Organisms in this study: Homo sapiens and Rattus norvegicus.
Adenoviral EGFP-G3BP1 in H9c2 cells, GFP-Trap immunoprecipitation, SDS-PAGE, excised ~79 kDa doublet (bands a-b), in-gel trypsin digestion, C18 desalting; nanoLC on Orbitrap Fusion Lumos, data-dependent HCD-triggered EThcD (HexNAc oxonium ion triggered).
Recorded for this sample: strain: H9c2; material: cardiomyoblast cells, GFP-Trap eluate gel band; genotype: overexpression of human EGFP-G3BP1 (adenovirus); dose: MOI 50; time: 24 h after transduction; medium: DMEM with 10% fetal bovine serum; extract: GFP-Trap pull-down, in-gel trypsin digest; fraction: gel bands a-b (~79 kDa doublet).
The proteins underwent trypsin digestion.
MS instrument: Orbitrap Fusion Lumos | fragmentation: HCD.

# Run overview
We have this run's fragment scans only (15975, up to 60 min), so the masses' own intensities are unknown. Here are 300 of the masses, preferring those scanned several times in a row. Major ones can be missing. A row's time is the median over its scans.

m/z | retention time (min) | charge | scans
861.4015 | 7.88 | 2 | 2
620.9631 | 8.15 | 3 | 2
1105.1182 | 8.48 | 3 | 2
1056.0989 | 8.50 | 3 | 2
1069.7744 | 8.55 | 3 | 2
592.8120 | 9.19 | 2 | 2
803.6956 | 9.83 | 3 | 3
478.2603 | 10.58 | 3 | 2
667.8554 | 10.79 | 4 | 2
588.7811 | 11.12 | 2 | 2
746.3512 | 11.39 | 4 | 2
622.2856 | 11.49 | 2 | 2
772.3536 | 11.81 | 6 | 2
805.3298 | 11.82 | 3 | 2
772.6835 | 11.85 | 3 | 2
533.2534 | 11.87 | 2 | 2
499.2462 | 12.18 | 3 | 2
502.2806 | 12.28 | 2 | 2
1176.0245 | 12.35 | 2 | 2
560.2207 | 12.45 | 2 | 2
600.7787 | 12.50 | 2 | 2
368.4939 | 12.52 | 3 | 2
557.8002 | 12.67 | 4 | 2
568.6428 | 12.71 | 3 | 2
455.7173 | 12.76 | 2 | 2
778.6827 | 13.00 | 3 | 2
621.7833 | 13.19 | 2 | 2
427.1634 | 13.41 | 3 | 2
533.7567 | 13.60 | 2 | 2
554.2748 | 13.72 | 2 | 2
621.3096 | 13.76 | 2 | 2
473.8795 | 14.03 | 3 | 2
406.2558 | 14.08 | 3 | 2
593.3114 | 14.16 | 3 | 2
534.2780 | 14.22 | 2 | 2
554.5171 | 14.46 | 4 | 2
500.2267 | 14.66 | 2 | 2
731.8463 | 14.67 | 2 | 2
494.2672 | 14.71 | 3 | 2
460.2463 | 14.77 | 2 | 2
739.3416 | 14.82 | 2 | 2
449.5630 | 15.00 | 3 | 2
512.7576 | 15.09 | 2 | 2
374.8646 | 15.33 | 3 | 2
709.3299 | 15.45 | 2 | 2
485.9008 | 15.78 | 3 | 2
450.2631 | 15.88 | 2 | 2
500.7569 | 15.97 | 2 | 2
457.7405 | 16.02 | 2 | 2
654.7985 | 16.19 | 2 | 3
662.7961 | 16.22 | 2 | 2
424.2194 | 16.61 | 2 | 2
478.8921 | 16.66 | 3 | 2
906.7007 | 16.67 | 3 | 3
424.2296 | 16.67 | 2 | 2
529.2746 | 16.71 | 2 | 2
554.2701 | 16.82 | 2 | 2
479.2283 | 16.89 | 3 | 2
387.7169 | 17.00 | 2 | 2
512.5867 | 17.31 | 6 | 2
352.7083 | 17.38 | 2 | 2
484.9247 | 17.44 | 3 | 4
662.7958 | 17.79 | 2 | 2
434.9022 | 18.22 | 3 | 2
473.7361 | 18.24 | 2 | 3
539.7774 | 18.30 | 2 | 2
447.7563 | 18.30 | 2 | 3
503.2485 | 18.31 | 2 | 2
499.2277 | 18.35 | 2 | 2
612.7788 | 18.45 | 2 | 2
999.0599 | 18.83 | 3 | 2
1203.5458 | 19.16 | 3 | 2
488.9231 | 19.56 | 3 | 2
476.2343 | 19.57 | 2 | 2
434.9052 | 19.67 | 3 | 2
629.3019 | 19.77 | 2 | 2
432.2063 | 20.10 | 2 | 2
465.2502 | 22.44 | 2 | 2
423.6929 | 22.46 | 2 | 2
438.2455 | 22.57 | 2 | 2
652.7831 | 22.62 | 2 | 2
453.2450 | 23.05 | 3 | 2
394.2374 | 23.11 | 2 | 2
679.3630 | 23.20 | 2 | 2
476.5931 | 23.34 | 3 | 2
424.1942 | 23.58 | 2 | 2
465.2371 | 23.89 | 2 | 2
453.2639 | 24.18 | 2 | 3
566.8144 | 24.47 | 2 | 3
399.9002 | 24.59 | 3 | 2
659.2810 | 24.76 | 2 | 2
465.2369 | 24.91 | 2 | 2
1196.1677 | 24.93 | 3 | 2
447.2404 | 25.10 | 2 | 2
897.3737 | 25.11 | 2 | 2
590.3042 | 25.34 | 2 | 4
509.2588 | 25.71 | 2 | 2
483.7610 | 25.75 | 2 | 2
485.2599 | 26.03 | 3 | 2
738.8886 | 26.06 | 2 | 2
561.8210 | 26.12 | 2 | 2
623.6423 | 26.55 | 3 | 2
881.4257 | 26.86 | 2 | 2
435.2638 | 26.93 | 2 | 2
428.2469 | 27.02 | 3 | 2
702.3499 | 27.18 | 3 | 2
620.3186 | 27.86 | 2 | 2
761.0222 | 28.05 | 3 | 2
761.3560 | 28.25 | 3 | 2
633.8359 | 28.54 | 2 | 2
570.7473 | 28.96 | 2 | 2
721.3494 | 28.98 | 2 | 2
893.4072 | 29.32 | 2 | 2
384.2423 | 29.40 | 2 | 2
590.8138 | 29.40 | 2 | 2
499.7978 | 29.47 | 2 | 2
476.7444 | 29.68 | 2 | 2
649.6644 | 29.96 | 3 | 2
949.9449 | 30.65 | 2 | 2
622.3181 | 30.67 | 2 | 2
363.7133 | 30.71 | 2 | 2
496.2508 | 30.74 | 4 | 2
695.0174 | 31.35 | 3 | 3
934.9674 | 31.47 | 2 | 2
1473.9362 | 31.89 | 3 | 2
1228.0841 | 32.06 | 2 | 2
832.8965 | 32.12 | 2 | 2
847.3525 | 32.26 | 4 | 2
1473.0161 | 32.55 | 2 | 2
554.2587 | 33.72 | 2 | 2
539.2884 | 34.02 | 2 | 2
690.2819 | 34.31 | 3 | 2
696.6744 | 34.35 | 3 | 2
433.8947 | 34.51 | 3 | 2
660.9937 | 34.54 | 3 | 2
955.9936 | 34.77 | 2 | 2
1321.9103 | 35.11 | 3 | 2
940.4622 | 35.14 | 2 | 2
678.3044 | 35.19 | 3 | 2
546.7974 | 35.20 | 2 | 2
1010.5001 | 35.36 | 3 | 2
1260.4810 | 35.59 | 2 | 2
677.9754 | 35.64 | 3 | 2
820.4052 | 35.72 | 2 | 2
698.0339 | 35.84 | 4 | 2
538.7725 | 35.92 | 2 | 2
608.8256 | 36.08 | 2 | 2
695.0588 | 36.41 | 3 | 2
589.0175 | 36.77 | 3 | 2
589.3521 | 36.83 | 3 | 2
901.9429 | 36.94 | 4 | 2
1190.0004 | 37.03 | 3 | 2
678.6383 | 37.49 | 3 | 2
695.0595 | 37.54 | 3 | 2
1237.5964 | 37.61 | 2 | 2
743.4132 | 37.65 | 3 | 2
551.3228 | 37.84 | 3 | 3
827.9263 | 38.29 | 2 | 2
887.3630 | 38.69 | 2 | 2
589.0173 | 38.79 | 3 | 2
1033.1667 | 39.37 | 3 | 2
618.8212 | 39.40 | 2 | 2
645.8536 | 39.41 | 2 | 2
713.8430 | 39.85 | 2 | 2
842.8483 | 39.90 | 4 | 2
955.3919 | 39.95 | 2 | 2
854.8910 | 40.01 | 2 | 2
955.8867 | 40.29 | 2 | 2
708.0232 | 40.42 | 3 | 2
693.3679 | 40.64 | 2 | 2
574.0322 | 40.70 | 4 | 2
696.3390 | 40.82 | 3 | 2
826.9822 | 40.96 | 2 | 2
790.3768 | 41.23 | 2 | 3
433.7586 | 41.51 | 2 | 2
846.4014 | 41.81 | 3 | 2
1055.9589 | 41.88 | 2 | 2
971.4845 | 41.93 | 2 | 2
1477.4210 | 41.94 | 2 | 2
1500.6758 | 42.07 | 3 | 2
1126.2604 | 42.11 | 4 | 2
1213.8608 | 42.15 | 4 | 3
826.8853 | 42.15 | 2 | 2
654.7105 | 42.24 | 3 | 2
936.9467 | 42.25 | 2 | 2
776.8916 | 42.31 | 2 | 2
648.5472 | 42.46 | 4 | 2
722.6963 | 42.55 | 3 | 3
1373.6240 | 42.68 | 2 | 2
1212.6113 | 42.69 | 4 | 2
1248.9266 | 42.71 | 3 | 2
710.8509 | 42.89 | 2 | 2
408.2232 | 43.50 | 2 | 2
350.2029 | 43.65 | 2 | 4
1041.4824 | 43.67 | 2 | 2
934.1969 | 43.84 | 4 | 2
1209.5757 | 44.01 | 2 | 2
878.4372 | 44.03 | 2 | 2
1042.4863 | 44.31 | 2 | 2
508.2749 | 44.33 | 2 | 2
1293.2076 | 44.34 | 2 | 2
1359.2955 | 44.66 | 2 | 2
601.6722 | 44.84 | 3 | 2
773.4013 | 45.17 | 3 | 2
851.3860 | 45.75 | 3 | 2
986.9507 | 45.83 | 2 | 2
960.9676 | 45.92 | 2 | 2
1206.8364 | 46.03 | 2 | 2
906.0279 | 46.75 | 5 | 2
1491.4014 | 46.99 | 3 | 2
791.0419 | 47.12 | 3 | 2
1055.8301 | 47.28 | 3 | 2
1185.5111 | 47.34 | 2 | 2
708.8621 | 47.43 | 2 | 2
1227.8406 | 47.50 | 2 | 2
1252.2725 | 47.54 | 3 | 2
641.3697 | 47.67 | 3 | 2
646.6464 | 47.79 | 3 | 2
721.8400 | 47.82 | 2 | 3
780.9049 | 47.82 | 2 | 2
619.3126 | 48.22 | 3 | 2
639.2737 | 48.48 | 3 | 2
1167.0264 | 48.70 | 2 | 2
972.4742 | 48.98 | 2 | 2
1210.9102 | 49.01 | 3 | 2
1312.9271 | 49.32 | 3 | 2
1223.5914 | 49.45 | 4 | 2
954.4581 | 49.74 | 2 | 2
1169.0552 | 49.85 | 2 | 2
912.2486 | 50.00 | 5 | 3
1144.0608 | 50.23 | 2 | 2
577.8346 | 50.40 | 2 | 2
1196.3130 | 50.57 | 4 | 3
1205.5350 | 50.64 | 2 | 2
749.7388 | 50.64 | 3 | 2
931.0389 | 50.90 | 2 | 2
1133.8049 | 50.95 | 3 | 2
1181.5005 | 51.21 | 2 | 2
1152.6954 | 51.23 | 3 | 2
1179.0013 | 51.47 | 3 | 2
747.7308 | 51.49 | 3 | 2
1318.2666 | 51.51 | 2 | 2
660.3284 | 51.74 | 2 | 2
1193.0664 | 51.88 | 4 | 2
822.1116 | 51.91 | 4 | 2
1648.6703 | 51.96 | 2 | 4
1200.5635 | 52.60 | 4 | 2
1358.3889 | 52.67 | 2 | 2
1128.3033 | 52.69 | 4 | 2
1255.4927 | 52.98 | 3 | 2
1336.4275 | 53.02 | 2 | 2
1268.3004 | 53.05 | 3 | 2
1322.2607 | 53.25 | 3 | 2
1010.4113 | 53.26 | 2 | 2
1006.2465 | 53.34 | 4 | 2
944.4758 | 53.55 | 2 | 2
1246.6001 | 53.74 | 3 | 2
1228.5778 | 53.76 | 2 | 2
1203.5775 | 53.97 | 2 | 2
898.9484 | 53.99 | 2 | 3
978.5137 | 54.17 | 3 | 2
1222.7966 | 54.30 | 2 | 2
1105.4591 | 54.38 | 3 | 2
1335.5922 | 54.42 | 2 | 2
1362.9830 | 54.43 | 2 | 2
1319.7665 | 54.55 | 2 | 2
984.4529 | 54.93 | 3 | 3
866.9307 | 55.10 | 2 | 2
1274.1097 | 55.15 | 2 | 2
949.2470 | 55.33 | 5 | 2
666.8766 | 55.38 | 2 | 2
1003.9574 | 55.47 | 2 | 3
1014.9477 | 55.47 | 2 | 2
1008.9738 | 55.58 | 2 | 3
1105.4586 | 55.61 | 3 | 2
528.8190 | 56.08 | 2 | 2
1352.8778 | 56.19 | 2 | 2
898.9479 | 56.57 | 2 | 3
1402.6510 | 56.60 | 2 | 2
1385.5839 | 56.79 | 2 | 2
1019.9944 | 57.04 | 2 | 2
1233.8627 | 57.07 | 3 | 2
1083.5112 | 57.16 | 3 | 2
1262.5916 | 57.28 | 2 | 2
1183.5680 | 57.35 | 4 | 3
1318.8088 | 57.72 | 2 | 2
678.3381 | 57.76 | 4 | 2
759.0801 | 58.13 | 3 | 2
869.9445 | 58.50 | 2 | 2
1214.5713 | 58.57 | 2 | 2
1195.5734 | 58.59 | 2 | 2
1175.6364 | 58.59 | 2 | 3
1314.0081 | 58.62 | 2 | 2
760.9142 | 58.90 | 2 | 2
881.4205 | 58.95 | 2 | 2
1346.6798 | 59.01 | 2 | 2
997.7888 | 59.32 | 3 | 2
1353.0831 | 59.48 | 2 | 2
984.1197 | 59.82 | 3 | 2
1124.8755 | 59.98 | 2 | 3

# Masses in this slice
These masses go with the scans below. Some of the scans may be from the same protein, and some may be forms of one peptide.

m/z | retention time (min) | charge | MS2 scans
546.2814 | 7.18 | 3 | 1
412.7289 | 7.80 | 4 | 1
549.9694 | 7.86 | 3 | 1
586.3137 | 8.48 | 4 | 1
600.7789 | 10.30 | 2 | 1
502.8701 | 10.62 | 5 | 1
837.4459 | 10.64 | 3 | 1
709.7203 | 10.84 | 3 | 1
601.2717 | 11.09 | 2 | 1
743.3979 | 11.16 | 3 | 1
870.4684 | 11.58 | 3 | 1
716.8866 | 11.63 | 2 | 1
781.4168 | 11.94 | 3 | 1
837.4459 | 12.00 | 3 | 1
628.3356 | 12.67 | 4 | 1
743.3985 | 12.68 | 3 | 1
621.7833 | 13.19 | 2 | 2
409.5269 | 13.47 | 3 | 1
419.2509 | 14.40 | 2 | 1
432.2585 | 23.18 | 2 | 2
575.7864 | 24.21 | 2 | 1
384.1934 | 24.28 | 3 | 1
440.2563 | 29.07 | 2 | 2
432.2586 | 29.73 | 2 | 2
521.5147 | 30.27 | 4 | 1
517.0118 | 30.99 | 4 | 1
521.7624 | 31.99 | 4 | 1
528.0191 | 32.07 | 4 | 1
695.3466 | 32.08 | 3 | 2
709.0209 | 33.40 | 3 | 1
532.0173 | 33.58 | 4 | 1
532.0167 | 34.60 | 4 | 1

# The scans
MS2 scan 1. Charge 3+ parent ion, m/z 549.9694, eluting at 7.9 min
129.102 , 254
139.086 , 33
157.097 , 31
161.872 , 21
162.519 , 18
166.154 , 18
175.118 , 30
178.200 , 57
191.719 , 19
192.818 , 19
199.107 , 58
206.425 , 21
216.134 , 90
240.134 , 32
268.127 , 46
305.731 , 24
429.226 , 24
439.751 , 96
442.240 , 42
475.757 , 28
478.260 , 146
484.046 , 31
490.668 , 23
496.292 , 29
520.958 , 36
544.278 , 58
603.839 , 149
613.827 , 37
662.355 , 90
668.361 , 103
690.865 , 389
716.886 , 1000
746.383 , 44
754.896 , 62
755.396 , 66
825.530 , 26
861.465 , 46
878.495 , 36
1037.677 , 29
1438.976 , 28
Assignment: SKPESQIPPQRPQR (confidence 90%)
Matched peaks: y1 +R (175.118), y7 (878.495), y7++ (439.751), y8++ +I (496.292), y10++ +SQ (603.839), y11++ +E (668.361), y12++ +P (716.886), y12+++ (478.260), y13+++ +K (520.958), b2 +SK (216.134), b3++ +P (157.097), y7-NH3 (861.465), b2-NH3 (199.107)

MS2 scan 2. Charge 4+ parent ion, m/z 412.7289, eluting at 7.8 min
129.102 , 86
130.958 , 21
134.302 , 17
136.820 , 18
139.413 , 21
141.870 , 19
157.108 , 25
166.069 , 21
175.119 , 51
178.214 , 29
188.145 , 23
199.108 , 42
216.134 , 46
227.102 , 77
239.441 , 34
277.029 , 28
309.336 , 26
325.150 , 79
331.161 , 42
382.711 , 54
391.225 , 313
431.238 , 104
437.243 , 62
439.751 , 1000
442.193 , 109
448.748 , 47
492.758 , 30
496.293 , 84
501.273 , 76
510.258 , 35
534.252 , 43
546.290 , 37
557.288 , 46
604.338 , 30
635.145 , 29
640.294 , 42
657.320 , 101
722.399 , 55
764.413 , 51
Same neutral mass as scan 1, in a different charge state and at about the same time. Shared peaks include scan 1's b2, y1, y7++ and y8++.
Assignment: SKPESQIPPQRPQR (confidence 90%)
Matched peaks: y1 +R (175.119), y6++ (391.225), y7++ +P (439.751), y8++ +I (496.293), b2 +SK (216.134), b6 (657.320), y1-H2O (157.108), y6-NH3 (764.413), y6-NH3++ (382.711), y7-NH3++ (431.238), b2-NH3 (199.108), b6-NH3 (640.294), int. PE (227.102), int. PESQ (442.193)

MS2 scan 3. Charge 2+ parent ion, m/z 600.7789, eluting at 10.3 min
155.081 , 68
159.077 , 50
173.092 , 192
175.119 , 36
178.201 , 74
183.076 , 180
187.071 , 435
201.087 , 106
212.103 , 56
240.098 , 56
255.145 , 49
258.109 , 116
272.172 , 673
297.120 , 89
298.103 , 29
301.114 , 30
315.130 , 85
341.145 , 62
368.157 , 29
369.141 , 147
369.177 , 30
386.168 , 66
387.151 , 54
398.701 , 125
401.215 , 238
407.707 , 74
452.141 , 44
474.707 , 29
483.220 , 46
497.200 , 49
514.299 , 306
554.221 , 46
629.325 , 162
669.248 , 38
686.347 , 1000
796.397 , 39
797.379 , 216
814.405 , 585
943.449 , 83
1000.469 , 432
Assignment: EAGEQGDIEPR (confidence 99%)
Matched peaks: y1 +R (175.119), y2 +P (272.172), y3 +E (401.215), y4 +I (514.299), y5 +D (629.325), y6 +G (686.347), y7 +Q (814.405), y7++ (407.707), y8 +E (943.449), y9 +G (1000.469), b2 +EA (201.087), b3 +G (258.109), b4 +E (387.151), y2-NH3 (255.145), y7-H2O (796.397), y7-NH3 (797.379), y7-H2O++ (398.701), b2-H2O (183.076), b3-H2O (240.098), b4-H2O (369.141), b5-H2O (497.200), b6-H2O (554.221), b7-H2O (669.248), a2 (173.092), int. GE-CO (159.077), int. GE (187.071), int. GEQ-H2O (297.120), int. QGD (301.114), int. GEQ (315.130), int. AGEQ (386.168)

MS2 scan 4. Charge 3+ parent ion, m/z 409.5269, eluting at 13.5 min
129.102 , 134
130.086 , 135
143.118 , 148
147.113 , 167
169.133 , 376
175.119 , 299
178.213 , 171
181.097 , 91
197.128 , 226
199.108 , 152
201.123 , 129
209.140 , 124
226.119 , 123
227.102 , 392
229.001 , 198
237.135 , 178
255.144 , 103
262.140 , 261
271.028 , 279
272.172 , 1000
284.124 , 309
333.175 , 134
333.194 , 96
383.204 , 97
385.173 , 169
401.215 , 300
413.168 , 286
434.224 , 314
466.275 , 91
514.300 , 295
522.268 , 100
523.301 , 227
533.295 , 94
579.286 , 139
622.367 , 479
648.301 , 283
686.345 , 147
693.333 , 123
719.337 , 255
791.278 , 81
Compared with scan 3, the neutral mass is about 26.02 Da heavier. Shared peaks include that scan's y1, y2, y3, y4 and y6. Moved by the same mass: scan 3's b2 to 227.102, b3 to 284.124, b4 to 413.168.
Assignment: [+26.0157]-EAGEQGDIEPR (confidence 90%)
Matched peaks: y1 +R (175.119), y2 +P (272.172), y3 +E (401.215), y4 +I (514.300), y6 +GD (686.345), b2 +[+26.0157]-EA (227.102), b3 +G (284.124), b4 +E (413.168), y2-NH3 (255.144), y3-H2O (383.204), a2 (199.108), a4 (385.173)

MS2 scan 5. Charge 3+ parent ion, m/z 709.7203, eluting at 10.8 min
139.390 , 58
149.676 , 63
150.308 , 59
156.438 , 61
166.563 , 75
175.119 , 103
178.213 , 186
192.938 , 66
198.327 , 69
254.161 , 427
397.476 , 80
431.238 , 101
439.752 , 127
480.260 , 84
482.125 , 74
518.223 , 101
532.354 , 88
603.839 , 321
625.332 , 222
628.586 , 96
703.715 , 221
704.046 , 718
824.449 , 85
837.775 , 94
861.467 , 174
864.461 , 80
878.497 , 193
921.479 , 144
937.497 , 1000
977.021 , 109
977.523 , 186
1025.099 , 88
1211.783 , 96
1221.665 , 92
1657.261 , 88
Compared with scan 1, this peptide measures about 479.25 Da heavier. Recurring here: that scan's y1, y7, y7++ and y10++.
Assignment: PRPESKPESQIPPQRPQR (confidence 90%)
Matched peaks: y1 +R (175.119), y7 (878.497), y7++ (439.752), y10++ +SQI (603.839), y14++ (824.449), y16++ +PE (937.497), b2 +PR (254.161), b4 +PE (480.260), b8 (921.479), b11++ +SQI (625.332), b15++ (864.461), b17++ +PQ (977.021), y7-NH3 (861.467), y7-NH3++ (431.238), precursor-H2O+++ (703.715), precursor-NH3+++ (704.046), b17++ isotope (977.523)

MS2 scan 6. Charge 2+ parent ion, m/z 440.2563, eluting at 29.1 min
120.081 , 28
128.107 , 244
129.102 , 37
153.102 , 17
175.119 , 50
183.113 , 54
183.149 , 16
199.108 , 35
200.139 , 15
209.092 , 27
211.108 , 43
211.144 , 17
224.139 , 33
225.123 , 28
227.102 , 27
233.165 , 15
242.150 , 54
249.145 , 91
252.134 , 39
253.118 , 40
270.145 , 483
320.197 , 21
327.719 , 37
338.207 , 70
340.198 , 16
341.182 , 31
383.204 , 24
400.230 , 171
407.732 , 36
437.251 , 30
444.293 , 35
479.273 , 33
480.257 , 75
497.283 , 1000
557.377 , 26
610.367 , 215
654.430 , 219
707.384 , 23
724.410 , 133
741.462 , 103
Assignment: [+42.0106]-INIPPQR (confidence 85%); another sequence or form (confidence 15%)
Matched peaks: y1 +R (175.119), y3 +PQ (400.230), y4 +P (497.283), y4++ (249.145), y5 +I (610.367), y6 +N (724.410), b2 +[+42.0106]-IN (270.145), y3-NH3 (383.204), y4-H2O (479.273), y4-NH3 (480.257), y6-NH3 (707.384), b2-H2O (252.134), b2-NH3 (253.118), a1 (128.107), a2 (242.150), int. IP-CO (183.149), int. IP (211.144)

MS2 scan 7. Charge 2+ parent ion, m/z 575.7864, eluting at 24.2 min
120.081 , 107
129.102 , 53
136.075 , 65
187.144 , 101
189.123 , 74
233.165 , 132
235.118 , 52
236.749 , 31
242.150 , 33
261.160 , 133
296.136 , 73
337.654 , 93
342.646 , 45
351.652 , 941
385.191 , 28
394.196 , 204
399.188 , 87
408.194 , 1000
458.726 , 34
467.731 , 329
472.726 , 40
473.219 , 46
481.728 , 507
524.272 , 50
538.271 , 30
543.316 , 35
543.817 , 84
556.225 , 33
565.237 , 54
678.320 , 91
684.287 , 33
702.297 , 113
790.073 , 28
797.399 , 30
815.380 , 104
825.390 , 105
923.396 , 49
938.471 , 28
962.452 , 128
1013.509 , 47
Assignment: HPDSHQLFIG (confidence 99%)
Matched peaks: y2 +IG (189.123), y8++ (458.726), y9 +P (1013.509), b2 +HP (235.118), b6 (702.297), b6++ (351.652), b7 +L (815.380), b7++ (408.194), b8 +F (962.452), b8++ (481.728), b9++ +I (538.271), b5-H2O (556.225), b6-H2O (684.287), b6-H2O++ (342.646), b7-H2O++ (399.188), b8-H2O++ (472.726), b8-NH3++ (473.219), int. LF-CO (233.165), int. QL (242.150), int. LF (261.160), int. PDSHQ (565.237), int. PDSHQL (678.320), F immonium (120.081)

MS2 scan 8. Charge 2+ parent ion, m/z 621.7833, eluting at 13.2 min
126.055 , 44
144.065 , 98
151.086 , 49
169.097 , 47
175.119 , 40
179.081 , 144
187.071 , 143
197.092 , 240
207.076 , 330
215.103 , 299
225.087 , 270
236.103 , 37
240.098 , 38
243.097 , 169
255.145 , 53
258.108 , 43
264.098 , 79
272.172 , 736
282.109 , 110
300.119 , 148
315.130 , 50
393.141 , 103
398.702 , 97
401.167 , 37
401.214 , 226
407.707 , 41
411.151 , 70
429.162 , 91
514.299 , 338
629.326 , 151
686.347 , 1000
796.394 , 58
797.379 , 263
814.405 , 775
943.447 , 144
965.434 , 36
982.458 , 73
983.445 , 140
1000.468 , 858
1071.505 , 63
Relative to scan 3, the neutral mass is about 42.01 Da heavier. Recurring here: that scan's y3, y4, y5, y6, y7, y7++, y8 and y9. Moved by the same mass: that scan's b2 to 243.097, b3 to 300.119, b4 to 429.162.
Assignment: [+42.0106]-EAGEQGDIEPR (confidence 75%); another sequence or form (confidence 25%)
Matched peaks: y1 +R (175.119), y2 +P (272.172), y3 +E (401.214), y4 +I (514.299), y5 +D (629.326), y6 +G (686.347), y7 +Q (814.405), y7++ (407.707), y8 +E (943.447), y9 +G (1000.468), y10 +A (1071.505), b2 +[+42.0106]-EA (243.097), b3 +G (300.119), b4 +E (429.162), y2-NH3 (255.145), y7-H2O (796.394), y7-NH3 (797.379), y7-H2O++ (398.702), y9-H2O (982.458), y9-NH3 (983.445), b2-H2O (225.087), b3-H2O (282.109), b4-H2O (411.151), a1 (144.065), a2 (215.103), a4 (401.167), int. GE (187.071), int. EQ-H2O (240.098), int. EQ (258.108), int. GEQ (315.130)

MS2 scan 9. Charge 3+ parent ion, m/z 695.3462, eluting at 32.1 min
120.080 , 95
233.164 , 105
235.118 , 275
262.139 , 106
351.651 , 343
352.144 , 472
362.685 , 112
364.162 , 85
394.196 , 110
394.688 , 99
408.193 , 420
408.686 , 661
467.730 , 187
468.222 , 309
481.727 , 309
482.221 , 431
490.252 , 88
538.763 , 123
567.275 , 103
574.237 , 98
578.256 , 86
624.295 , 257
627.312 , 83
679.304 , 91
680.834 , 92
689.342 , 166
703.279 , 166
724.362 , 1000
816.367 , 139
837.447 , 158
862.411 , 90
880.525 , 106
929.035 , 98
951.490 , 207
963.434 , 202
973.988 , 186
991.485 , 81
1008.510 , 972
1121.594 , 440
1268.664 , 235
Assignment: HPDSHQ[+0.9840]LFIGNLPHEVDK (confidence 98%)
Matched peaks: y2 +DK (262.139), y4 +EV (490.252), y5 +H (627.312), y6 +P (724.362), y6++ (362.685), y7 +L (837.447), y8 +N (951.490), y9 +G (1008.510), y10 +I (1121.594), y11 +F (1268.664), y17++ (973.988), b2 +HP (235.118), b5 +DSH (574.237), b6 +Q[+0.9840] (703.279), b6++ (352.144), b7 +L (816.367), b7++ (408.686), b8 +F (963.434), b8++ (482.221), b9++ +I (538.763), b10++ +G (567.275), b11++ +N (624.295), b12++ +L (680.834), b15++ +PHE (862.411), y8-NH3++ (467.730), y9-NH3 (991.485), precursor-H2O+++ (689.342), int. PHE (364.162), int. PHEVD (578.256), int. PDSHQ[+0.9840]L (679.304), F immonium (120.080)

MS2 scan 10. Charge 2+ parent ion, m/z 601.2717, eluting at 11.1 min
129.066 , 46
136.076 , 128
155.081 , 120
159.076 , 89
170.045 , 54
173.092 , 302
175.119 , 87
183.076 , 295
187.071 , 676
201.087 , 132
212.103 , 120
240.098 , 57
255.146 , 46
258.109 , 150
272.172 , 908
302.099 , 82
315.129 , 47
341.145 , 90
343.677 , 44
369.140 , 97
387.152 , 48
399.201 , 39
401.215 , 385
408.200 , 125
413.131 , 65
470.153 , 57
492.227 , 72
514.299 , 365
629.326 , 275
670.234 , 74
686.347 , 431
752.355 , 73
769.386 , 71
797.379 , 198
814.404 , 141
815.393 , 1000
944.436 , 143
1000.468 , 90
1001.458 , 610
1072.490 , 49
Relative to scan 3, the neutral mass is about 0.99 Da heavier. Shared peaks include scan 3's b3, b4, y1, y2, y3, y4, y5 and y6. Shifted by that mass, divided by the ion's charge: scan 3's y7 to 815.393, y7++ to 408.200, y8 to 944.436, y9 to 1001.458.
Assignment: EAGEQ[+0.9840]GDIEPR (confidence 99%)
Matched peaks: y1 +R (175.119), y2 +P (272.172), y3 +E (401.215), y4 +I (514.299), y5 +D (629.326), y6 +G (686.347), y6++ (343.677), y7 +Q[+0.9840] (815.393), y7++ (408.200), y8 +E (944.436), y9 +G (1001.458), y10 +A (1072.490), b2 +EA (201.087), b3 +G (258.109), b4 +E (387.152), y2-NH3 (255.146), y7-H2O (797.379), y9-H2O++ (492.227), b2-H2O (183.076), b3-H2O (240.098), b4-H2O (369.140), b7-H2O (670.234), a2 (173.092), int. AG (129.066), int. GE-CO (159.076), int. GE (187.071), int. Q[+0.9840]GD (302.099)

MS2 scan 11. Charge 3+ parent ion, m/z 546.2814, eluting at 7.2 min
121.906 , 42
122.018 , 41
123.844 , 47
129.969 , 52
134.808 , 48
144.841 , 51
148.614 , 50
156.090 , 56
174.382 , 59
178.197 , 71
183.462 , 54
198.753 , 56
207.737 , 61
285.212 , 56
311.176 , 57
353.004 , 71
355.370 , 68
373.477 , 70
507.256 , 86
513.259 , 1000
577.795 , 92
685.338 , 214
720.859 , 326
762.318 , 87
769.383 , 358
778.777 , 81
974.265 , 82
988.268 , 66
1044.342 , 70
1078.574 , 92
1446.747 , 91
Assignment: VPASQPRPESKPESQ (confidence 90%)
Matched peaks: y10++ (577.795), y12++ +SQ (685.338), y13++ +A (720.859), y14++ +P (769.383), y14+++ (513.259)

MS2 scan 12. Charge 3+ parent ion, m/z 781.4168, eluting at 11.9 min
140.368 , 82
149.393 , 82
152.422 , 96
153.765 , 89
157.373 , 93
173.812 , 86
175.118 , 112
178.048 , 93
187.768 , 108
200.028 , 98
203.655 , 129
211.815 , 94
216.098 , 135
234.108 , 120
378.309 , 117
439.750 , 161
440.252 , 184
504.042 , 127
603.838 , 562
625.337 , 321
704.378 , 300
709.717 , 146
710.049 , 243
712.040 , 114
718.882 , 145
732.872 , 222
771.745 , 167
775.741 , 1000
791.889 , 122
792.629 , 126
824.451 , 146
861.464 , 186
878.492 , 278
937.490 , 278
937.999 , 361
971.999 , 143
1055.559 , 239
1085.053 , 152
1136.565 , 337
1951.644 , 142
Against scan 5, the neutral mass is about 215.09 Da heavier. The peaks in common include that scan's y1, y7, y7++, y10++, y14++ and y16++. Shifted by that mass, divided by the ion's charge: that scan's b8 to 1136.565 (b10 here), b11++ to 732.872 (b13++ here), b15++ to 971.999 (b17++ here).
Assignment: SQPRPESKPESQIPPQRPQR (confidence 90%)
Matched peaks: y1 +R (175.118), y7 (878.492), y7++ (439.750), y10++ +SQI (603.838), y14++ (824.451), y16++ +PE (937.490), y18+++ +PR (709.717), b2 +SQ (216.098), b10 (1136.565), b13++ +SQI (732.872), b17++ (971.999), y7-NH3 (861.464), y18-NH3++ (1055.559), precursor-NH3+++ (775.741), int. PPQRPQ (704.378), y18+++ isotope (710.049), y16++ isotope (937.999)

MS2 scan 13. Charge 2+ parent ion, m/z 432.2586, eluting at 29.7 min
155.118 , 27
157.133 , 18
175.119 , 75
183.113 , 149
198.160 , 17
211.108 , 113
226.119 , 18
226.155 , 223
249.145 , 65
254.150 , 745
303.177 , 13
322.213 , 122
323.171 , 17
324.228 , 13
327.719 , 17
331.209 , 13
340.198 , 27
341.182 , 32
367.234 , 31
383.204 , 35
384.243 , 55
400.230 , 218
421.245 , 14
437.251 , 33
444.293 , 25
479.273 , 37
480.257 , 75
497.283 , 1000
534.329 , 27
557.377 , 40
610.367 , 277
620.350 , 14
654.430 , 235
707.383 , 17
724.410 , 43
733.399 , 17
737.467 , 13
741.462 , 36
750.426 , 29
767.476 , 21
Against scan 6, this peptide measures about 16.00 Da lighter. The peaks in common include scan 6's y1, y3, y4, y4++, y5 and y6. Shifted by that mass: that scan's b2 to 254.150.
Assignment: [+26.0157]-INIPPQR (confidence 85%); another sequence or form (confidence 15%)
Matched peaks: y1 +R (175.119), y2 +Q (303.177), y3 +P (400.230), y4 +P (497.283), y4++ (249.145), y5 +I (610.367), y6 +N (724.410), b2 +[+26.0157]-IN (254.150), b3 +I (367.234), y3-NH3 (383.204), y4-H2O (479.273), y4-NH3 (480.257), y6-NH3 (707.383), a2 (226.155), int. PQ (226.119), int. PPQ (323.171)

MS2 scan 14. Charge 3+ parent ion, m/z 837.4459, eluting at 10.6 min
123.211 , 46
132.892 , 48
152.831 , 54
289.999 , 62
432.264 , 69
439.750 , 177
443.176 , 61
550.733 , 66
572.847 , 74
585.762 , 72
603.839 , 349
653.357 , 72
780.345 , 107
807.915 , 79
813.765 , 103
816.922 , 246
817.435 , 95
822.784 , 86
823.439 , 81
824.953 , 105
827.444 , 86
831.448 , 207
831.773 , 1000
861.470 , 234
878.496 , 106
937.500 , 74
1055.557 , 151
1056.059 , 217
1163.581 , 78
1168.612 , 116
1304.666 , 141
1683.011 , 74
Against scan 12, the neutral mass is about 168.09 Da heavier. The peaks in common include scan 12's y7, y7++, y10++ and y16++. Shifted by that mass, divided by the ion's charge: scan 12's b10 to 1304.666 (b12 here), b13++ to 816.922 (b15++ here), b17++ to 1056.059 (b19++ here).
Assignment: PASQPRPESKPESQIPPQRPQR (confidence 60%); another sequence or form (confidence 40%)
Matched peaks: y7 (878.496), y7++ (439.750), y10++ +SQI (603.839), y16++ (937.500), b12 (1304.666), b15++ +SQI (816.922), b19++ (1056.059), b21++ +PQ (1168.612), y7-NH3 (861.470), y18-NH3++ (1055.557), b15-H2O++ (807.915), precursor-H2O+++ (831.448), precursor-NH3+++ (831.773)

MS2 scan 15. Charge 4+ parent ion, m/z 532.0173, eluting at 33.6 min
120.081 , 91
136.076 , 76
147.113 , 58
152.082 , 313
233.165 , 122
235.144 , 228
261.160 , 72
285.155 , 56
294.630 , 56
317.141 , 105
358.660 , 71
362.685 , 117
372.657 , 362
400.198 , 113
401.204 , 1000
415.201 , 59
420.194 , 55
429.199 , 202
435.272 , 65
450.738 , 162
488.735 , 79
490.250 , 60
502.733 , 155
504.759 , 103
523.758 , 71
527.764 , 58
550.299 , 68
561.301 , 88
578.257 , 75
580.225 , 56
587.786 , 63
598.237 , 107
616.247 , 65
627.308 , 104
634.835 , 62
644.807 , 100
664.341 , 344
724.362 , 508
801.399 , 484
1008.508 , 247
Compared with scan 9, the neutral mass is about 41.02 Da heavier. The peaks in common include scan 9's y4, y5, y6, y6++ and y9. Shifted by that mass, divided by the ion's charge: that scan's b6++ to 372.657, b7++ to 429.199, b8++ to 502.733, b10++ to 587.786, b11++ to 644.807.
Assignment: [+42.0106]-HPDSHQLFIGNLPHEVDK (confidence 70%); another sequence or form (confidence 30%)
Matched peaks: y1 +K (147.113), y4 +EVD (490.250), y5 +H (627.308), y6 +P (724.362), y6++ (362.685), y9 +GNL (1008.508), y9++ (504.759), y10++ +I (561.301), y11++ +F (634.835), b5 (616.247), b6++ +Q (372.657), b7++ +L (429.199), b8++ +F (502.733), b10++ +IG (587.786), b11++ +N (644.807), b5-H2O (598.237), b7-H2O++ (420.194), a1 (152.082), precursor-NH3++++ (527.764), int. LF-CO (233.165), int. LF (261.160), int. IGN (285.155), int. PHEVD (578.257), F immonium (120.081)

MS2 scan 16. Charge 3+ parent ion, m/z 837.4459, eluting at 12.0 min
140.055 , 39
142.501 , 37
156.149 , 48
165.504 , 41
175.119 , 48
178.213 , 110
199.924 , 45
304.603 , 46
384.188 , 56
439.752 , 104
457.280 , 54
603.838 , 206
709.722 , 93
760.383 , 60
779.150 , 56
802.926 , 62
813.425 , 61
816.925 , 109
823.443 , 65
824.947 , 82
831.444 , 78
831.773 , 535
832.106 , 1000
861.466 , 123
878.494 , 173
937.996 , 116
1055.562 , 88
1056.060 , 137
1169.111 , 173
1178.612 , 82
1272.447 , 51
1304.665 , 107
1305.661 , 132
Compared with scan 12, the neutral mass is about 168.09 Da heavier. The peaks in common include that scan's y1, y7, y7++ and y10++. Shifted by that mass, divided by the ion's charge: scan 12's b2 to 384.188 (b4 here), b10 to 1304.665 (b12 here), b13++ to 816.925 (b15++ here), b17++ to 1056.060 (b19++ here).
Assignment: PASQPRPESKPESQIPPQRPQR (confidence 90%)
Matched peaks: y1 +R (175.119), y7 (878.494), y7++ (439.752), y10++ +SQI (603.838), b4 (384.188), b12 (1304.665), b14++ +SQ (760.383), b15++ +I (816.925), b19++ (1056.060), y7-NH3 (861.466), y18-NH3++ (1055.562), precursor-H2O+++ (831.444), precursor-NH3+++ (831.773), precursor-NH3+++ isotope (832.106), b12 isotope (1305.661)

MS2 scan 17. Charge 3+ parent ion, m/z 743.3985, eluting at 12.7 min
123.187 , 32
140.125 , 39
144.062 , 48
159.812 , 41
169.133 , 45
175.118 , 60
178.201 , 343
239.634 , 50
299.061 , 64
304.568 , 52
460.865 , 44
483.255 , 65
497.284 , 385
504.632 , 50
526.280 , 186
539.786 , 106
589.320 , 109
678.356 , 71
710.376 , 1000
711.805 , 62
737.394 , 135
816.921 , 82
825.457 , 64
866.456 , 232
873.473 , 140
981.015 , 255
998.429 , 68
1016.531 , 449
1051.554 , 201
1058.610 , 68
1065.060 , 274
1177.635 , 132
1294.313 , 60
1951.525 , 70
Relative to scan 11, this peptide measures about 591.35 Da heavier. Moved by the same mass, divided by the ion's charge: that scan's y10++ to 873.473 (y15++ here), y12++ to 981.015 (y17++ here), y13++ to 1016.531 (y18++ here), y14++ to 1065.060 (y19++ here), y14+++ to 710.376 (y19+++ here).
Assignment: VPASQPRPESKPESQIPPQR (confidence 90%)
Matched peaks: y1 +R (175.118), y4 +PPQ (497.284), y7 +SQI (825.457), y9 +PE (1051.554), y9++ (526.280), y15++ (873.473), y17++ +SQ (981.015), y18++ +A (1016.531), y19++ +P (1065.060), y19+++ (710.376), b5 (483.255), b11 (1177.635), b11++ (589.320), b16++ (866.456), a2 (169.133), precursor-H2O+++ (737.394)

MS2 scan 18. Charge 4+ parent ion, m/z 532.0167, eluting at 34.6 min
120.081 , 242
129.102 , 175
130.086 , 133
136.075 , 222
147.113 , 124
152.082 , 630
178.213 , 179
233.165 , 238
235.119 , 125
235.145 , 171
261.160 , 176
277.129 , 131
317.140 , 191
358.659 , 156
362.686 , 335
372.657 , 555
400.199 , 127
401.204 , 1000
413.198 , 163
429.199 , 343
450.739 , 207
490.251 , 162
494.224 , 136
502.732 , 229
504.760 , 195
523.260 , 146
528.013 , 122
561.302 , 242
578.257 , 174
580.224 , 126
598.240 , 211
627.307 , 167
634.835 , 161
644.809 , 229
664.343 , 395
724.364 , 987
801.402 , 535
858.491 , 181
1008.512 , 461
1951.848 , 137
Assignment: no peptide assigned

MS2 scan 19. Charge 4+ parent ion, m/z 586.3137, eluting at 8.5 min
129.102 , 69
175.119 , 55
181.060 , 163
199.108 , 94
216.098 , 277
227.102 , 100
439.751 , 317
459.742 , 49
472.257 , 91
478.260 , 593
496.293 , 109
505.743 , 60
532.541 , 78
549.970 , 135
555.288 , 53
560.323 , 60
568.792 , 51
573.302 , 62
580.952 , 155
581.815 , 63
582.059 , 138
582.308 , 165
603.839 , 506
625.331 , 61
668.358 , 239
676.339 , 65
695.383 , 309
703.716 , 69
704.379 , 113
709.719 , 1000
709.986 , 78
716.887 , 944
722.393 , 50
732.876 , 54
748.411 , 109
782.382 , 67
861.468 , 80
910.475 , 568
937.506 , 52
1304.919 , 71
Same neutral mass as scan 12, in a different charge state, but 3 min earlier. Recurring here: that scan's b2, b13++, y1, y7++, y10++, y16++ and y18+++.
Assignment: SQPRPESKPESQIPPQRPQR (confidence 99%)
Matched peaks: y1 +R (175.119), y7++ (439.751), y8++ +I (496.293), y9++ +Q (560.323), y10++ +S (603.839), y11++ +E (668.358), y12++ +P (716.887), y12+++ (478.260), y14+++ +SK (549.970), y16++ +PE (937.506), y16+++ (625.331), y18+++ +PR (709.719), y18++++ (532.541), b2 +SQ (216.098), b7 (782.382), b8 +K (910.475), b10++ +PE (568.792), b12++ +SQ (676.339), b13++ +I (732.876), y7-NH3 (861.468), precursor-H2O++++ (581.815), precursor-NH3++++ (582.059), int. PE-CO (199.108), int. PE (227.102), int. PRPESK (695.383), int. PPQRPQ (704.379), precursor-NH3++++ isotope (582.308)

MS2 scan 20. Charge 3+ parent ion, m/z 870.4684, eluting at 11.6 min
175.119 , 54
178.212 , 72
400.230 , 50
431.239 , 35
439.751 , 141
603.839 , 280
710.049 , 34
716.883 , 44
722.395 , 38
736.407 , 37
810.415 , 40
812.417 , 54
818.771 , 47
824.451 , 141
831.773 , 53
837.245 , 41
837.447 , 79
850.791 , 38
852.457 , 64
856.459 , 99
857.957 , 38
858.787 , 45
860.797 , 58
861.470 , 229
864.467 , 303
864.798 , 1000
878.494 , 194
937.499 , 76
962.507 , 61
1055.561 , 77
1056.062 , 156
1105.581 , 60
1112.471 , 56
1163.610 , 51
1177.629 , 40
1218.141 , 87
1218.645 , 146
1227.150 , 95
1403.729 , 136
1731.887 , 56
Against scan 16, the neutral mass is about 99.07 Da heavier. The peaks in common include scan 16's y1, y7, y7++ and y10++. Moved by the same mass, divided by the ion's charge: scan 16's b12 to 1403.729 (b13 here), b19++ to 1105.581 (b20++ here).
Assignment: VPASQPRPESKPESQIPPQRPQR (confidence 90%)
Matched peaks: y1 +R (175.119), y3 +PQ (400.230), y7 (878.494), y7++ (439.751), y10++ +SQI (603.839), y12++ +PE (716.883), y14++ +SK (824.451), y16++ +PE (937.499), y22+++ (837.447), b7 (736.407), b9 +PE (962.507), b11 +SK (1177.629), b13 +PE (1403.729), b16 +SQI (1731.887), b20++ (1105.581), b22++ +PQ (1218.141), y7-NH3 (861.470), y7-NH3++ (431.239), y18-NH3++ (1055.561), precursor-H2O+++ (864.467), precursor-NH3+++ (864.798), y18-NH3++ isotope (1056.062), b22++ isotope (1218.645)

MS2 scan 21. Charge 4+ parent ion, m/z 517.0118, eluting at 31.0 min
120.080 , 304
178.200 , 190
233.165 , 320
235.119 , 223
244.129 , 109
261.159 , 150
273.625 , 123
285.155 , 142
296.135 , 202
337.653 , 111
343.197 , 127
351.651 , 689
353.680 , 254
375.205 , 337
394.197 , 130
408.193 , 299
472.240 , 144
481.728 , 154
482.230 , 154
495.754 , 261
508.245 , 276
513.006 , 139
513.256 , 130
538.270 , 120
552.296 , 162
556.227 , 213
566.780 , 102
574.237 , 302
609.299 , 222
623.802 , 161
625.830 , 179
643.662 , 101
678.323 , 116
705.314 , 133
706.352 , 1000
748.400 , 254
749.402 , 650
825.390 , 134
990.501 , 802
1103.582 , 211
Against scan 7, the neutral mass is about 914.46 Da heavier. Shared peaks include that scan's b2, b6++, b7++, b8++ and b9++. Shifted by that mass: scan 7's y2 to 1103.582 (y10 here).
Assignment: HPDSHQLFIGNLPHEVD[-18.0106]K (confidence 85%); another sequence or form (confidence 15%)
Matched peaks: y2 +D[-18.0106]K (244.129), y3 +V (343.197), y4 +E (472.240), y5 +H (609.299), y6 +P (706.352), y6++ (353.680), y9 +GNL (990.501), y9++ (495.754), y10 +I (1103.582), y10++ (552.296), y11++ +F (625.830), b2 +HP (235.119), b5 +DSH (574.237), b6++ +Q (351.651), b7++ +L (408.193), b8++ +F (481.728), b9++ +I (538.270), b10++ +G (566.780), b11++ +N (623.802), b5-H2O (556.227), int. LF-CO (233.165), int. LF (261.159), int. IGN (285.155), int. PDSHQL (678.323), F immonium (120.080), b8++ isotope (482.230)

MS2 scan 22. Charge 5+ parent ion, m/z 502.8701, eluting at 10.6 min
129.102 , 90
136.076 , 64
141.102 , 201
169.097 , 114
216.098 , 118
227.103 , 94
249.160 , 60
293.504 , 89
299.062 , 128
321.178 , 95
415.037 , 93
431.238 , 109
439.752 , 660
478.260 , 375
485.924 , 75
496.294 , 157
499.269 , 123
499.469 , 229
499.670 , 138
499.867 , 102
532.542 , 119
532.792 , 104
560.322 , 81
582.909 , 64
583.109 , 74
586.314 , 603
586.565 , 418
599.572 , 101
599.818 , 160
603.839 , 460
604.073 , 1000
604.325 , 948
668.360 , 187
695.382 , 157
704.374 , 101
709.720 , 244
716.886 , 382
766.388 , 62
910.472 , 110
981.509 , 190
Compared with scan 20, this peptide measures about 99.07 Da lighter. The peaks in common include scan 20's y7++, y10++ and y12++.
Assignment: PASQPRPESKPESQIPPQRPQR (confidence 90%)
Matched peaks: y7++ (439.752), y7+++ (293.504), y8++ +I (496.294), y9++ +Q (560.322), y10++ +S (603.839), y11++ +E (668.360), y12++ +P (716.886), y12+++ (478.260), y18+++ (709.720), b2 +PA (169.097), b19+++ (704.374), y7-NH3++ (431.238), a2 (141.102), precursor-H2O^5 (499.269), precursor-NH3^5 (499.469), int. SQ (216.098), int. PE (227.103), int. PRPESK (695.382), precursor-NH3^5 isotope (499.670), precursor-NH3^5 2nd isotope (499.867)

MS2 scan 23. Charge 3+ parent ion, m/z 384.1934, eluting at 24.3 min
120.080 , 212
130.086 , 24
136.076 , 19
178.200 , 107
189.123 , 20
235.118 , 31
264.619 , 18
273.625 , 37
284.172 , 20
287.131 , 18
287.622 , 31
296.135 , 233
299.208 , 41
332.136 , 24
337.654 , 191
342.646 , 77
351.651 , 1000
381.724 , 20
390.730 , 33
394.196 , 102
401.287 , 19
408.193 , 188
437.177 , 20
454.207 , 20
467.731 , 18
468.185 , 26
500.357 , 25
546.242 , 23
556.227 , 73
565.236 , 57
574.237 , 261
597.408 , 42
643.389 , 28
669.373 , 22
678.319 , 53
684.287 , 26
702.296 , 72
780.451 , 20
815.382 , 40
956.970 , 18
The same neutral mass as scan 7, at another charge and at about the same time. Shared peaks include scan 7's b2, b6, b6++, b7, b7++ and y2.
Assignment: HPDSHQLFIG (confidence 99%)
Matched peaks: y2 +IG (189.123), b2 +HP (235.118), b4 +DS (437.177), b5 +H (574.237), b5++ (287.622), b6 +Q (702.296), b6++ (351.651), b7 +L (815.382), b7++ (408.193), b3-H2O (332.136), b5-H2O (556.227), b6-H2O (684.287), b6-H2O++ (342.646), a5 (546.242), int. DSHQ (468.185), int. PDSHQ (565.236), int. PDSHQL (678.319), F immonium (120.080)

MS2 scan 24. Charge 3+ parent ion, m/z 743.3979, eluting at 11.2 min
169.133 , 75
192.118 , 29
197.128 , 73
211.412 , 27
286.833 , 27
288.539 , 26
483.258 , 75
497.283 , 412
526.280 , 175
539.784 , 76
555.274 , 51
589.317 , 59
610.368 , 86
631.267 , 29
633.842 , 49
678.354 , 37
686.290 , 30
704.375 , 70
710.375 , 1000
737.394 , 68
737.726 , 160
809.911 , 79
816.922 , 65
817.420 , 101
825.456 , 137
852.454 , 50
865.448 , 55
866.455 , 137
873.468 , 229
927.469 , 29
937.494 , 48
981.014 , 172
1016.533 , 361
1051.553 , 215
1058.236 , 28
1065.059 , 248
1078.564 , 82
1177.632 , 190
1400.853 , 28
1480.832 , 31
Same precursor as scan 17, but 2 min earlier. The peaks in common include that scan's y7, y9, y9++, y15++, y17++, y18++, y19++ and y19+++.
Assignment: VPASQPRPESKPESQIPPQR (confidence 99%)
Matched peaks: y4 (497.283), y5 +I (610.368), y7 +SQ (825.456), y9 +PE (1051.553), y9++ (526.280), y11++ +SK (633.842), y15++ (873.468), y16++ +Q (937.494), y17++ +S (981.014), y18++ +A (1016.533), y19++ +P (1065.059), y19+++ (710.375), b2 +VP (197.128), b5 +ASQ (483.258), b11 (1177.632), b11++ (589.317), b15++ (809.911), b16++ +I (866.455), a2 (169.133), precursor-H2O+++ (737.394), precursor-NH3+++ (737.726), int. PESQI (555.274)

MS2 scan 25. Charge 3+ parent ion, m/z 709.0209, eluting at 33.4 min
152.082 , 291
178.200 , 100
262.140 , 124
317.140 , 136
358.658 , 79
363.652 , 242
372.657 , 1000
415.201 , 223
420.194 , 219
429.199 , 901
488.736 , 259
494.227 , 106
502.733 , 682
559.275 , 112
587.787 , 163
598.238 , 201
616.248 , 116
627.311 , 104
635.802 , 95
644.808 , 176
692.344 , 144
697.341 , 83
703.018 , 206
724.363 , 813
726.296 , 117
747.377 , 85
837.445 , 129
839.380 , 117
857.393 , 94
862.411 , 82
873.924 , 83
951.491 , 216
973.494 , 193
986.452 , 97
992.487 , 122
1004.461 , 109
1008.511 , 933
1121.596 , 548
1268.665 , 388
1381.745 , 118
Against scan 9, this peptide measures about 41.02 Da heavier. Shared peaks include that scan's y2, y5, y6, y7, y8, y9, y10 and y11. Moved by the same mass, divided by the ion's charge: that scan's b6++ to 372.657, b7 to 857.393, b7++ to 429.199, b8 to 1004.461, b8++ to 502.733.
Assignment: [+42.0106]-HPDSHQLFIGNLPHEVDK (confidence 85%); another sequence or form (confidence 15%)
Matched peaks: y2 +DK (262.140), y5 +HEV (627.311), y6 +P (724.363), y7 +L (837.445), y8 +N (951.491), y9 +G (1008.511), y10 +I (1121.596), y11 +F (1268.665), y12 +L (1381.745), y17++ (973.494), b5 (616.248), b6++ +Q (372.657), b7 +L (857.393), b7++ (429.199), b8 +F (1004.461), b8++ (502.733), b9++ +I (559.275), b10++ +G (587.787), b11++ +N (644.808), b5-H2O (598.238), b6-H2O (726.296), b6-H2O++ (363.652), b7-H2O (839.380), b7-H2O++ (420.194), b8-H2O (986.452), b11-H2O++ (635.802), b12-H2O++ (692.344), b15-H2O++ (873.924), a1 (152.082), precursor-H2O+++ (703.018)

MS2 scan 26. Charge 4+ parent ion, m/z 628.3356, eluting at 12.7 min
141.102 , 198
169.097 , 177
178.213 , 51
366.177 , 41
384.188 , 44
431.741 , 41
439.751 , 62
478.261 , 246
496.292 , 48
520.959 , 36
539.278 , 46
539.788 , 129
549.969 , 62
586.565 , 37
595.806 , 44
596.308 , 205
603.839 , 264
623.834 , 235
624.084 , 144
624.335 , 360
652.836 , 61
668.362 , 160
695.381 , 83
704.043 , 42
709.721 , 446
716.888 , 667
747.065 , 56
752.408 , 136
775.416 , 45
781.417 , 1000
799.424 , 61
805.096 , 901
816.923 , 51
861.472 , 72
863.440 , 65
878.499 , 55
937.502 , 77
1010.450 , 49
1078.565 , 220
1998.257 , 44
The same neutral mass as scan 22, at another charge, but 2 min later. Recurring here: scan 22's b2, y7++, y8++, y10++, y11++, y12++, y12+++ and y18+++.
Assignment: PASQPRPESKPESQIPPQRPQR (confidence 99%)
Matched peaks: y7 (878.499), y7++ (439.751), y8++ +I (496.292), y10++ +SQ (603.839), y11++ +E (668.362), y12++ +P (716.888), y12+++ (478.261), y13+++ +K (520.959), y14+++ +S (549.969), y16++ +PE (937.502), y18+++ +PR (709.721), y19+++ +Q (752.408), y20+++ +S (781.417), y21+++ +A (805.096), b2 +PA (169.097), b4 +SQ (384.188), b8 (863.440), b10 +SK (1078.565), b10++ (539.788), b12++ +PE (652.836), b15++ +SQI (816.923), y7-NH3 (861.472), b4-H2O (366.177), a2 (141.102), precursor-H2O++++ (623.834), precursor-NH3++++ (624.084), int. PRPESK (695.381), precursor-NH3++++ isotope (624.335)

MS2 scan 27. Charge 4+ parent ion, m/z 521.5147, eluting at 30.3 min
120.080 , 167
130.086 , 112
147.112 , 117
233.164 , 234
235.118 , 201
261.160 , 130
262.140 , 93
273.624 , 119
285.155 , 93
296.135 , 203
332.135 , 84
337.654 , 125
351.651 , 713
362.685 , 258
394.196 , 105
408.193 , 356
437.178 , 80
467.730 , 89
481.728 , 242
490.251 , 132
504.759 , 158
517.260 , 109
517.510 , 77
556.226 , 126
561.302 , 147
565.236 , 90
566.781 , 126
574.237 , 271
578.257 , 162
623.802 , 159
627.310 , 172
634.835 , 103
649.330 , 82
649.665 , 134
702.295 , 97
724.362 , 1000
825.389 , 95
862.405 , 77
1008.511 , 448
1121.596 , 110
Relative to scan 9, the neutral mass is about 0.99 Da lighter. Recurring here: that scan's b5, y2, y4, y5, y6, y6++, y9 and y10. Moved by the same mass, divided by the ion's charge: scan 9's b6 to 702.295, b6++ to 351.651, b7++ to 408.193, b8++ to 481.728, b10++ to 566.781.
Assignment: HPDSHQLFIGNLPHEVDK (confidence 99%)
Matched peaks: y1 +K (147.112), y2 +D (262.140), y4 +EV (490.251), y5 +H (627.310), y6 +P (724.362), y6++ (362.685), y9 +GNL (1008.511), y9++ (504.759), y10 +I (1121.596), y10++ (561.302), y11++ +F (634.835), y17+++ (649.330), b2 +HP (235.118), b4 +DS (437.178), b5 +H (574.237), b6 +Q (702.295), b6++ (351.651), b7++ +L (408.193), b8++ +F (481.728), b10++ +IG (566.781), b11++ +N (623.802), y1-NH3 (130.086), y8-NH3++ (467.730), b3-H2O (332.135), b5-H2O (556.226), precursor-NH3++++ (517.260), int. LF-CO (233.164), int. LF (261.160), int. IGN (285.155), int. PDSHQ (565.236), int. PHEVD (578.257), F immonium (120.080), precursor-NH3++++ isotope (517.510), y17+++ isotope (649.665)

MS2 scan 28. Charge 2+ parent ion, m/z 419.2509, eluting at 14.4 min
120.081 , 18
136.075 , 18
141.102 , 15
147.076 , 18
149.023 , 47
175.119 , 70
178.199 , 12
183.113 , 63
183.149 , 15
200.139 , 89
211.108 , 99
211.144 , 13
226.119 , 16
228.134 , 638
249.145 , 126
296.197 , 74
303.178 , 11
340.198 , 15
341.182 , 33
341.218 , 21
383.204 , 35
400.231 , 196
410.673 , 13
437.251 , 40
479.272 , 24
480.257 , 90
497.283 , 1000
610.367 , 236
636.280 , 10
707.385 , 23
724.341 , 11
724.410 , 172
Against scan 13, the neutral mass is about 26.02 Da lighter. Shared peaks include scan 13's y1, y2, y3, y4, y4++, y5 and y6. Moved by the same mass: that scan's b2 to 228.134, b3 to 341.218.
Assignment: INIPPQR (confidence 99%)
Matched peaks: y1 +R (175.119), y2 +Q (303.178), y3 +P (400.231), y4 +P (497.283), y4++ (249.145), y5 +I (610.367), y6 +N (724.410), b2 +IN (228.134), b3 +I (341.218), y3-NH3 (383.204), y4-H2O (479.272), y4-NH3 (480.257), y6-NH3 (707.385), b2-NH3 (211.108), a2 (200.139), int. IP-CO (183.149), int. IP (211.144), int. PQ (226.119)

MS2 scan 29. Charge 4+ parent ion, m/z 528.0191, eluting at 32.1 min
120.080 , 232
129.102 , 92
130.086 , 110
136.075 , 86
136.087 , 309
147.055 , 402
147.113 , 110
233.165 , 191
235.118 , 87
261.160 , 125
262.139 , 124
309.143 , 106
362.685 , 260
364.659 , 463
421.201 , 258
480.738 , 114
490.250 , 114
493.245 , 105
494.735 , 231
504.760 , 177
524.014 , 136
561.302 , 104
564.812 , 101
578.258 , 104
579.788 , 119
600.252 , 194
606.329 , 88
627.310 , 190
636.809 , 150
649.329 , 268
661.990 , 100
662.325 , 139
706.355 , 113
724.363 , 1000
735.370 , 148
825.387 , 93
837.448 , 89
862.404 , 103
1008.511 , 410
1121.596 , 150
Assignment: [+26.0157]-HPDSHQLFIGNLPHEVDK (confidence 50%); another sequence or form (confidence 50%)
Matched peaks: y1 +K (147.113), y2 +D (262.139), y4 +EV (490.250), y5 +H (627.310), y6 +P (724.363), y6++ (362.685), y7 +L (837.448), y9 +GN (1008.511), y9++ (504.760), y10 +I (1121.596), y10++ (561.302), y17+++ (649.329), b5 (600.252), b6++ +Q (364.659), b7++ +L (421.201), b8++ +F (494.735), b10++ +IG (579.788), b11++ +N (636.809), y1-H2O (129.102), y1-NH3 (130.086), y6-H2O (706.355), a1 (136.087), int. LF-CO (233.165), int. PH (235.118), int. LF (261.160), int. PHEVD (578.258), F immonium (120.080)

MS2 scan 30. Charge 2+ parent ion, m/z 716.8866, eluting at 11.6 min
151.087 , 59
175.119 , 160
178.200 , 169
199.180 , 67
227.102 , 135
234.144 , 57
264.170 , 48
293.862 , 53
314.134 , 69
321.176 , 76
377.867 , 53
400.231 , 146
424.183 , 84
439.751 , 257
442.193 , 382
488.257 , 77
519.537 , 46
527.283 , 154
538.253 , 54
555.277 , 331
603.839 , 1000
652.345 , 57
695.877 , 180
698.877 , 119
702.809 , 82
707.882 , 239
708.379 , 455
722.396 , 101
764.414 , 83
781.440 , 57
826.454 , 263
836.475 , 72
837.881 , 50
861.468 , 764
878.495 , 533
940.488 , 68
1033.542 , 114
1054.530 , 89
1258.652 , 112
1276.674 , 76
Against scan 1, the neutral mass is about 215.13 Da lighter. Recurring here: scan 1's y1, y7, y7++ and y10++.
Assignment: PESQIPPQRPQR (confidence 99%)
Matched peaks: y1 +R (175.119), y3 +PQ (400.231), y6 +PQR (781.440), y7 +P (878.495), y7++ (439.751), y10++ +SQI (603.839), b2 +PE (227.102), b3 +S (314.134), b4 +Q (442.193), b5 +I (555.277), b9 (1033.542), b11 +PQ (1258.652), y6-NH3 (764.414), y7-NH3 (861.468), b4-H2O (424.183), b5-NH3 (538.253), a5 (527.283), precursor-H2O++ (707.882), precursor-NH3++ (708.379)

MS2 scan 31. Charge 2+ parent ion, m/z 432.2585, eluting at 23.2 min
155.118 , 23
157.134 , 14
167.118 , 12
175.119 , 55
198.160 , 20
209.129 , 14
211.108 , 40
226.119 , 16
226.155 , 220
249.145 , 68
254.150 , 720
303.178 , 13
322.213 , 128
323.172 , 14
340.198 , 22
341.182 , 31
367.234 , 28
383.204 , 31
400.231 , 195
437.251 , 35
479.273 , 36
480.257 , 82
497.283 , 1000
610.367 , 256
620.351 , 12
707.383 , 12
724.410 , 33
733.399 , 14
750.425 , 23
The same precursor as scan 13, but 7 min earlier. The peaks in common include scan 13's b3, y1, y2, y3, y4, y4++, y5 and y6.
Assignment: [+26.0157]-INIPPQR (confidence 85%); another sequence or form (confidence 15%)
Matched peaks: y1 +R (175.119), y2 +Q (303.178), y3 +P (400.231), y4 +P (497.283), y4++ (249.145), y5 +I (610.367), y6 +N (724.410), b2 +[+26.0157]-IN (254.150), b3 +I (367.234), y3-NH3 (383.204), y4-H2O (479.273), y4-NH3 (480.257), y6-NH3 (707.383), a2 (226.155), int. PQ (226.119), int. PPQ (323.172)

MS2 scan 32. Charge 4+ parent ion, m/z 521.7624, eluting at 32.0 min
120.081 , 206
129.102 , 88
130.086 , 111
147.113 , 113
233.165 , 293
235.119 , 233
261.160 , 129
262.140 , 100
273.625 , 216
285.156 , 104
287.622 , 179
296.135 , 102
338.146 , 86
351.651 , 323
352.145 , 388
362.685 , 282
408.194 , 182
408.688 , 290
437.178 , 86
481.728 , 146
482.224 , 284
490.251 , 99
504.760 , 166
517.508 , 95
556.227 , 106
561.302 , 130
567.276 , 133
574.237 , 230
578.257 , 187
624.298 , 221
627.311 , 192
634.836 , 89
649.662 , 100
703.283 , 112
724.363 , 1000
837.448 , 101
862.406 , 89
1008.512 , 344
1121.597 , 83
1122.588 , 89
Same neutral mass as scan 9, in a different charge state and at about the same time. Recurring here: that scan's y2, y4, y5, y6, y6++, y7, y9 and y10.
Assignment: HPDSHQ[+0.9840]LFIGNLPHEVDK (confidence 95%)
Matched peaks: y1 +K (147.113), y2 +D (262.140), y4 +EV (490.251), y5 +H (627.311), y6 +P (724.363), y6++ (362.685), y7 +L (837.448), y9 +GN (1008.512), y9++ (504.760), y10 +I (1121.597), y10++ (561.302), y11++ +F (634.836), y17+++ (649.662), b2 +HP (235.119), b4 +DS (437.178), b5 +H (574.237), b5++ (287.622), b6 +Q[+0.9840] (703.283), b6++ (352.145), b7++ +L (408.688), b8++ +F (482.224), b10++ +IG (567.276), b11++ +N (624.298), b15++ (862.406), y1-H2O (129.102), y1-NH3 (130.086), b5-H2O (556.227), precursor-NH3++++ (517.508), int. LF-CO (233.165), int. LF (261.160), int. IGN (285.156), int. PHEVD (578.257), F immonium (120.081)

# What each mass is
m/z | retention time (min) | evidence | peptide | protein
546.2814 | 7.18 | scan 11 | VPASQPRPESKPESQ | G3BP1
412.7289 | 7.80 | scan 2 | SKPESQIPPQRPQR | G3BP1
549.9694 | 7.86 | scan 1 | SKPESQIPPQRPQR | G3BP1
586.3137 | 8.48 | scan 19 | SQPRPESKPESQIPPQRPQR | G3BP1
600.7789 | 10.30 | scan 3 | EAGEQGDIEPR | G3BP1
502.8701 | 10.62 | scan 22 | PASQPRPESKPESQIPPQRPQR | G3BP1
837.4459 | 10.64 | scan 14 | PASQPRPESKPESQIPPQRPQR (uncertain) | G3BP1, if the peptide is right
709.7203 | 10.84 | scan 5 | PRPESKPESQIPPQRPQR | G3BP1
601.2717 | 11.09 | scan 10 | EAGEQ[+0.9840]GDIEPR | G3BP1
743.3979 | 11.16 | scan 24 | VPASQPRPESKPESQIPPQR | G3BP1
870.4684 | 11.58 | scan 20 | VPASQPRPESKPESQIPPQRPQR | G3BP1
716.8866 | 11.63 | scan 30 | PESQIPPQRPQR | G3BP1
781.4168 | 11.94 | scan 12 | SQPRPESKPESQIPPQRPQR | G3BP1
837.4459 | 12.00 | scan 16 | PASQPRPESKPESQIPPQRPQR | G3BP1
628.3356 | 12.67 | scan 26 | PASQPRPESKPESQIPPQRPQR | G3BP1
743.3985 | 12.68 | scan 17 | VPASQPRPESKPESQIPPQR | G3BP1
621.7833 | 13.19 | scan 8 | [+42.0106]-EAGEQGDIEPR (uncertain) | G3BP1, if the peptide is right
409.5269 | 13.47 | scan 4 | [+26.0157]-EAGEQGDIEPR | G3BP1
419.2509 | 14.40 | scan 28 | INIPPQR | G3BP1
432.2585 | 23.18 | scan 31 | [+26.0157]-INIPPQR | G3BP1
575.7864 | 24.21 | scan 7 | HPDSHQLFIG | G3BP1
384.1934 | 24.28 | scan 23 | HPDSHQLFIG | G3BP1
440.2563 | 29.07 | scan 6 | [+42.0106]-INIPPQR | G3BP1
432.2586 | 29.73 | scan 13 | [+26.0157]-INIPPQR | G3BP1
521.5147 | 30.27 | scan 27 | HPDSHQLFIGNLPHEVDK | G3BP1
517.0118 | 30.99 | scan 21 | HPDSHQLFIGNLPHEVD[-18.0106]K | G3BP1
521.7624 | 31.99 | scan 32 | HPDSHQ[+0.9840]LFIGNLPHEVDK | G3BP1
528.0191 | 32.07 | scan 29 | [+26.0157]-HPDSHQLFIGNLPHEVDK (only a guess) | G3BP1, if the peptide is right
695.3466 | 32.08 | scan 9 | HPDSHQ[+0.9840]LFIGNLPHEVDK | G3BP1
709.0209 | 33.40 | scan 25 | [+42.0106]-HPDSHQLFIGNLPHEVDK | G3BP1
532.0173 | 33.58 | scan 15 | [+42.0106]-HPDSHQLFIGNLPHEVDK (uncertain) | G3BP1, if the peptide is right
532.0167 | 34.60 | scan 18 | unlabelled | -

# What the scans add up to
- Scans 1, 2, 3, 4, 5, 6, 7, 9, 10, 11, 12, 13, 16, 17, 19, 20, 21, 22, 23, 24, 25, 26, 27, 28, 30, 31 and 32: 12 peptides of Ras GTPase-activating protein-binding protein 1 (G3BP1, Q13283, Homo sapiens). These scans cover residues 277-299, 308-314, 321-331 and 336-353 of its 466 residues. Scans 8, 14, 15 and 29 may belong here too.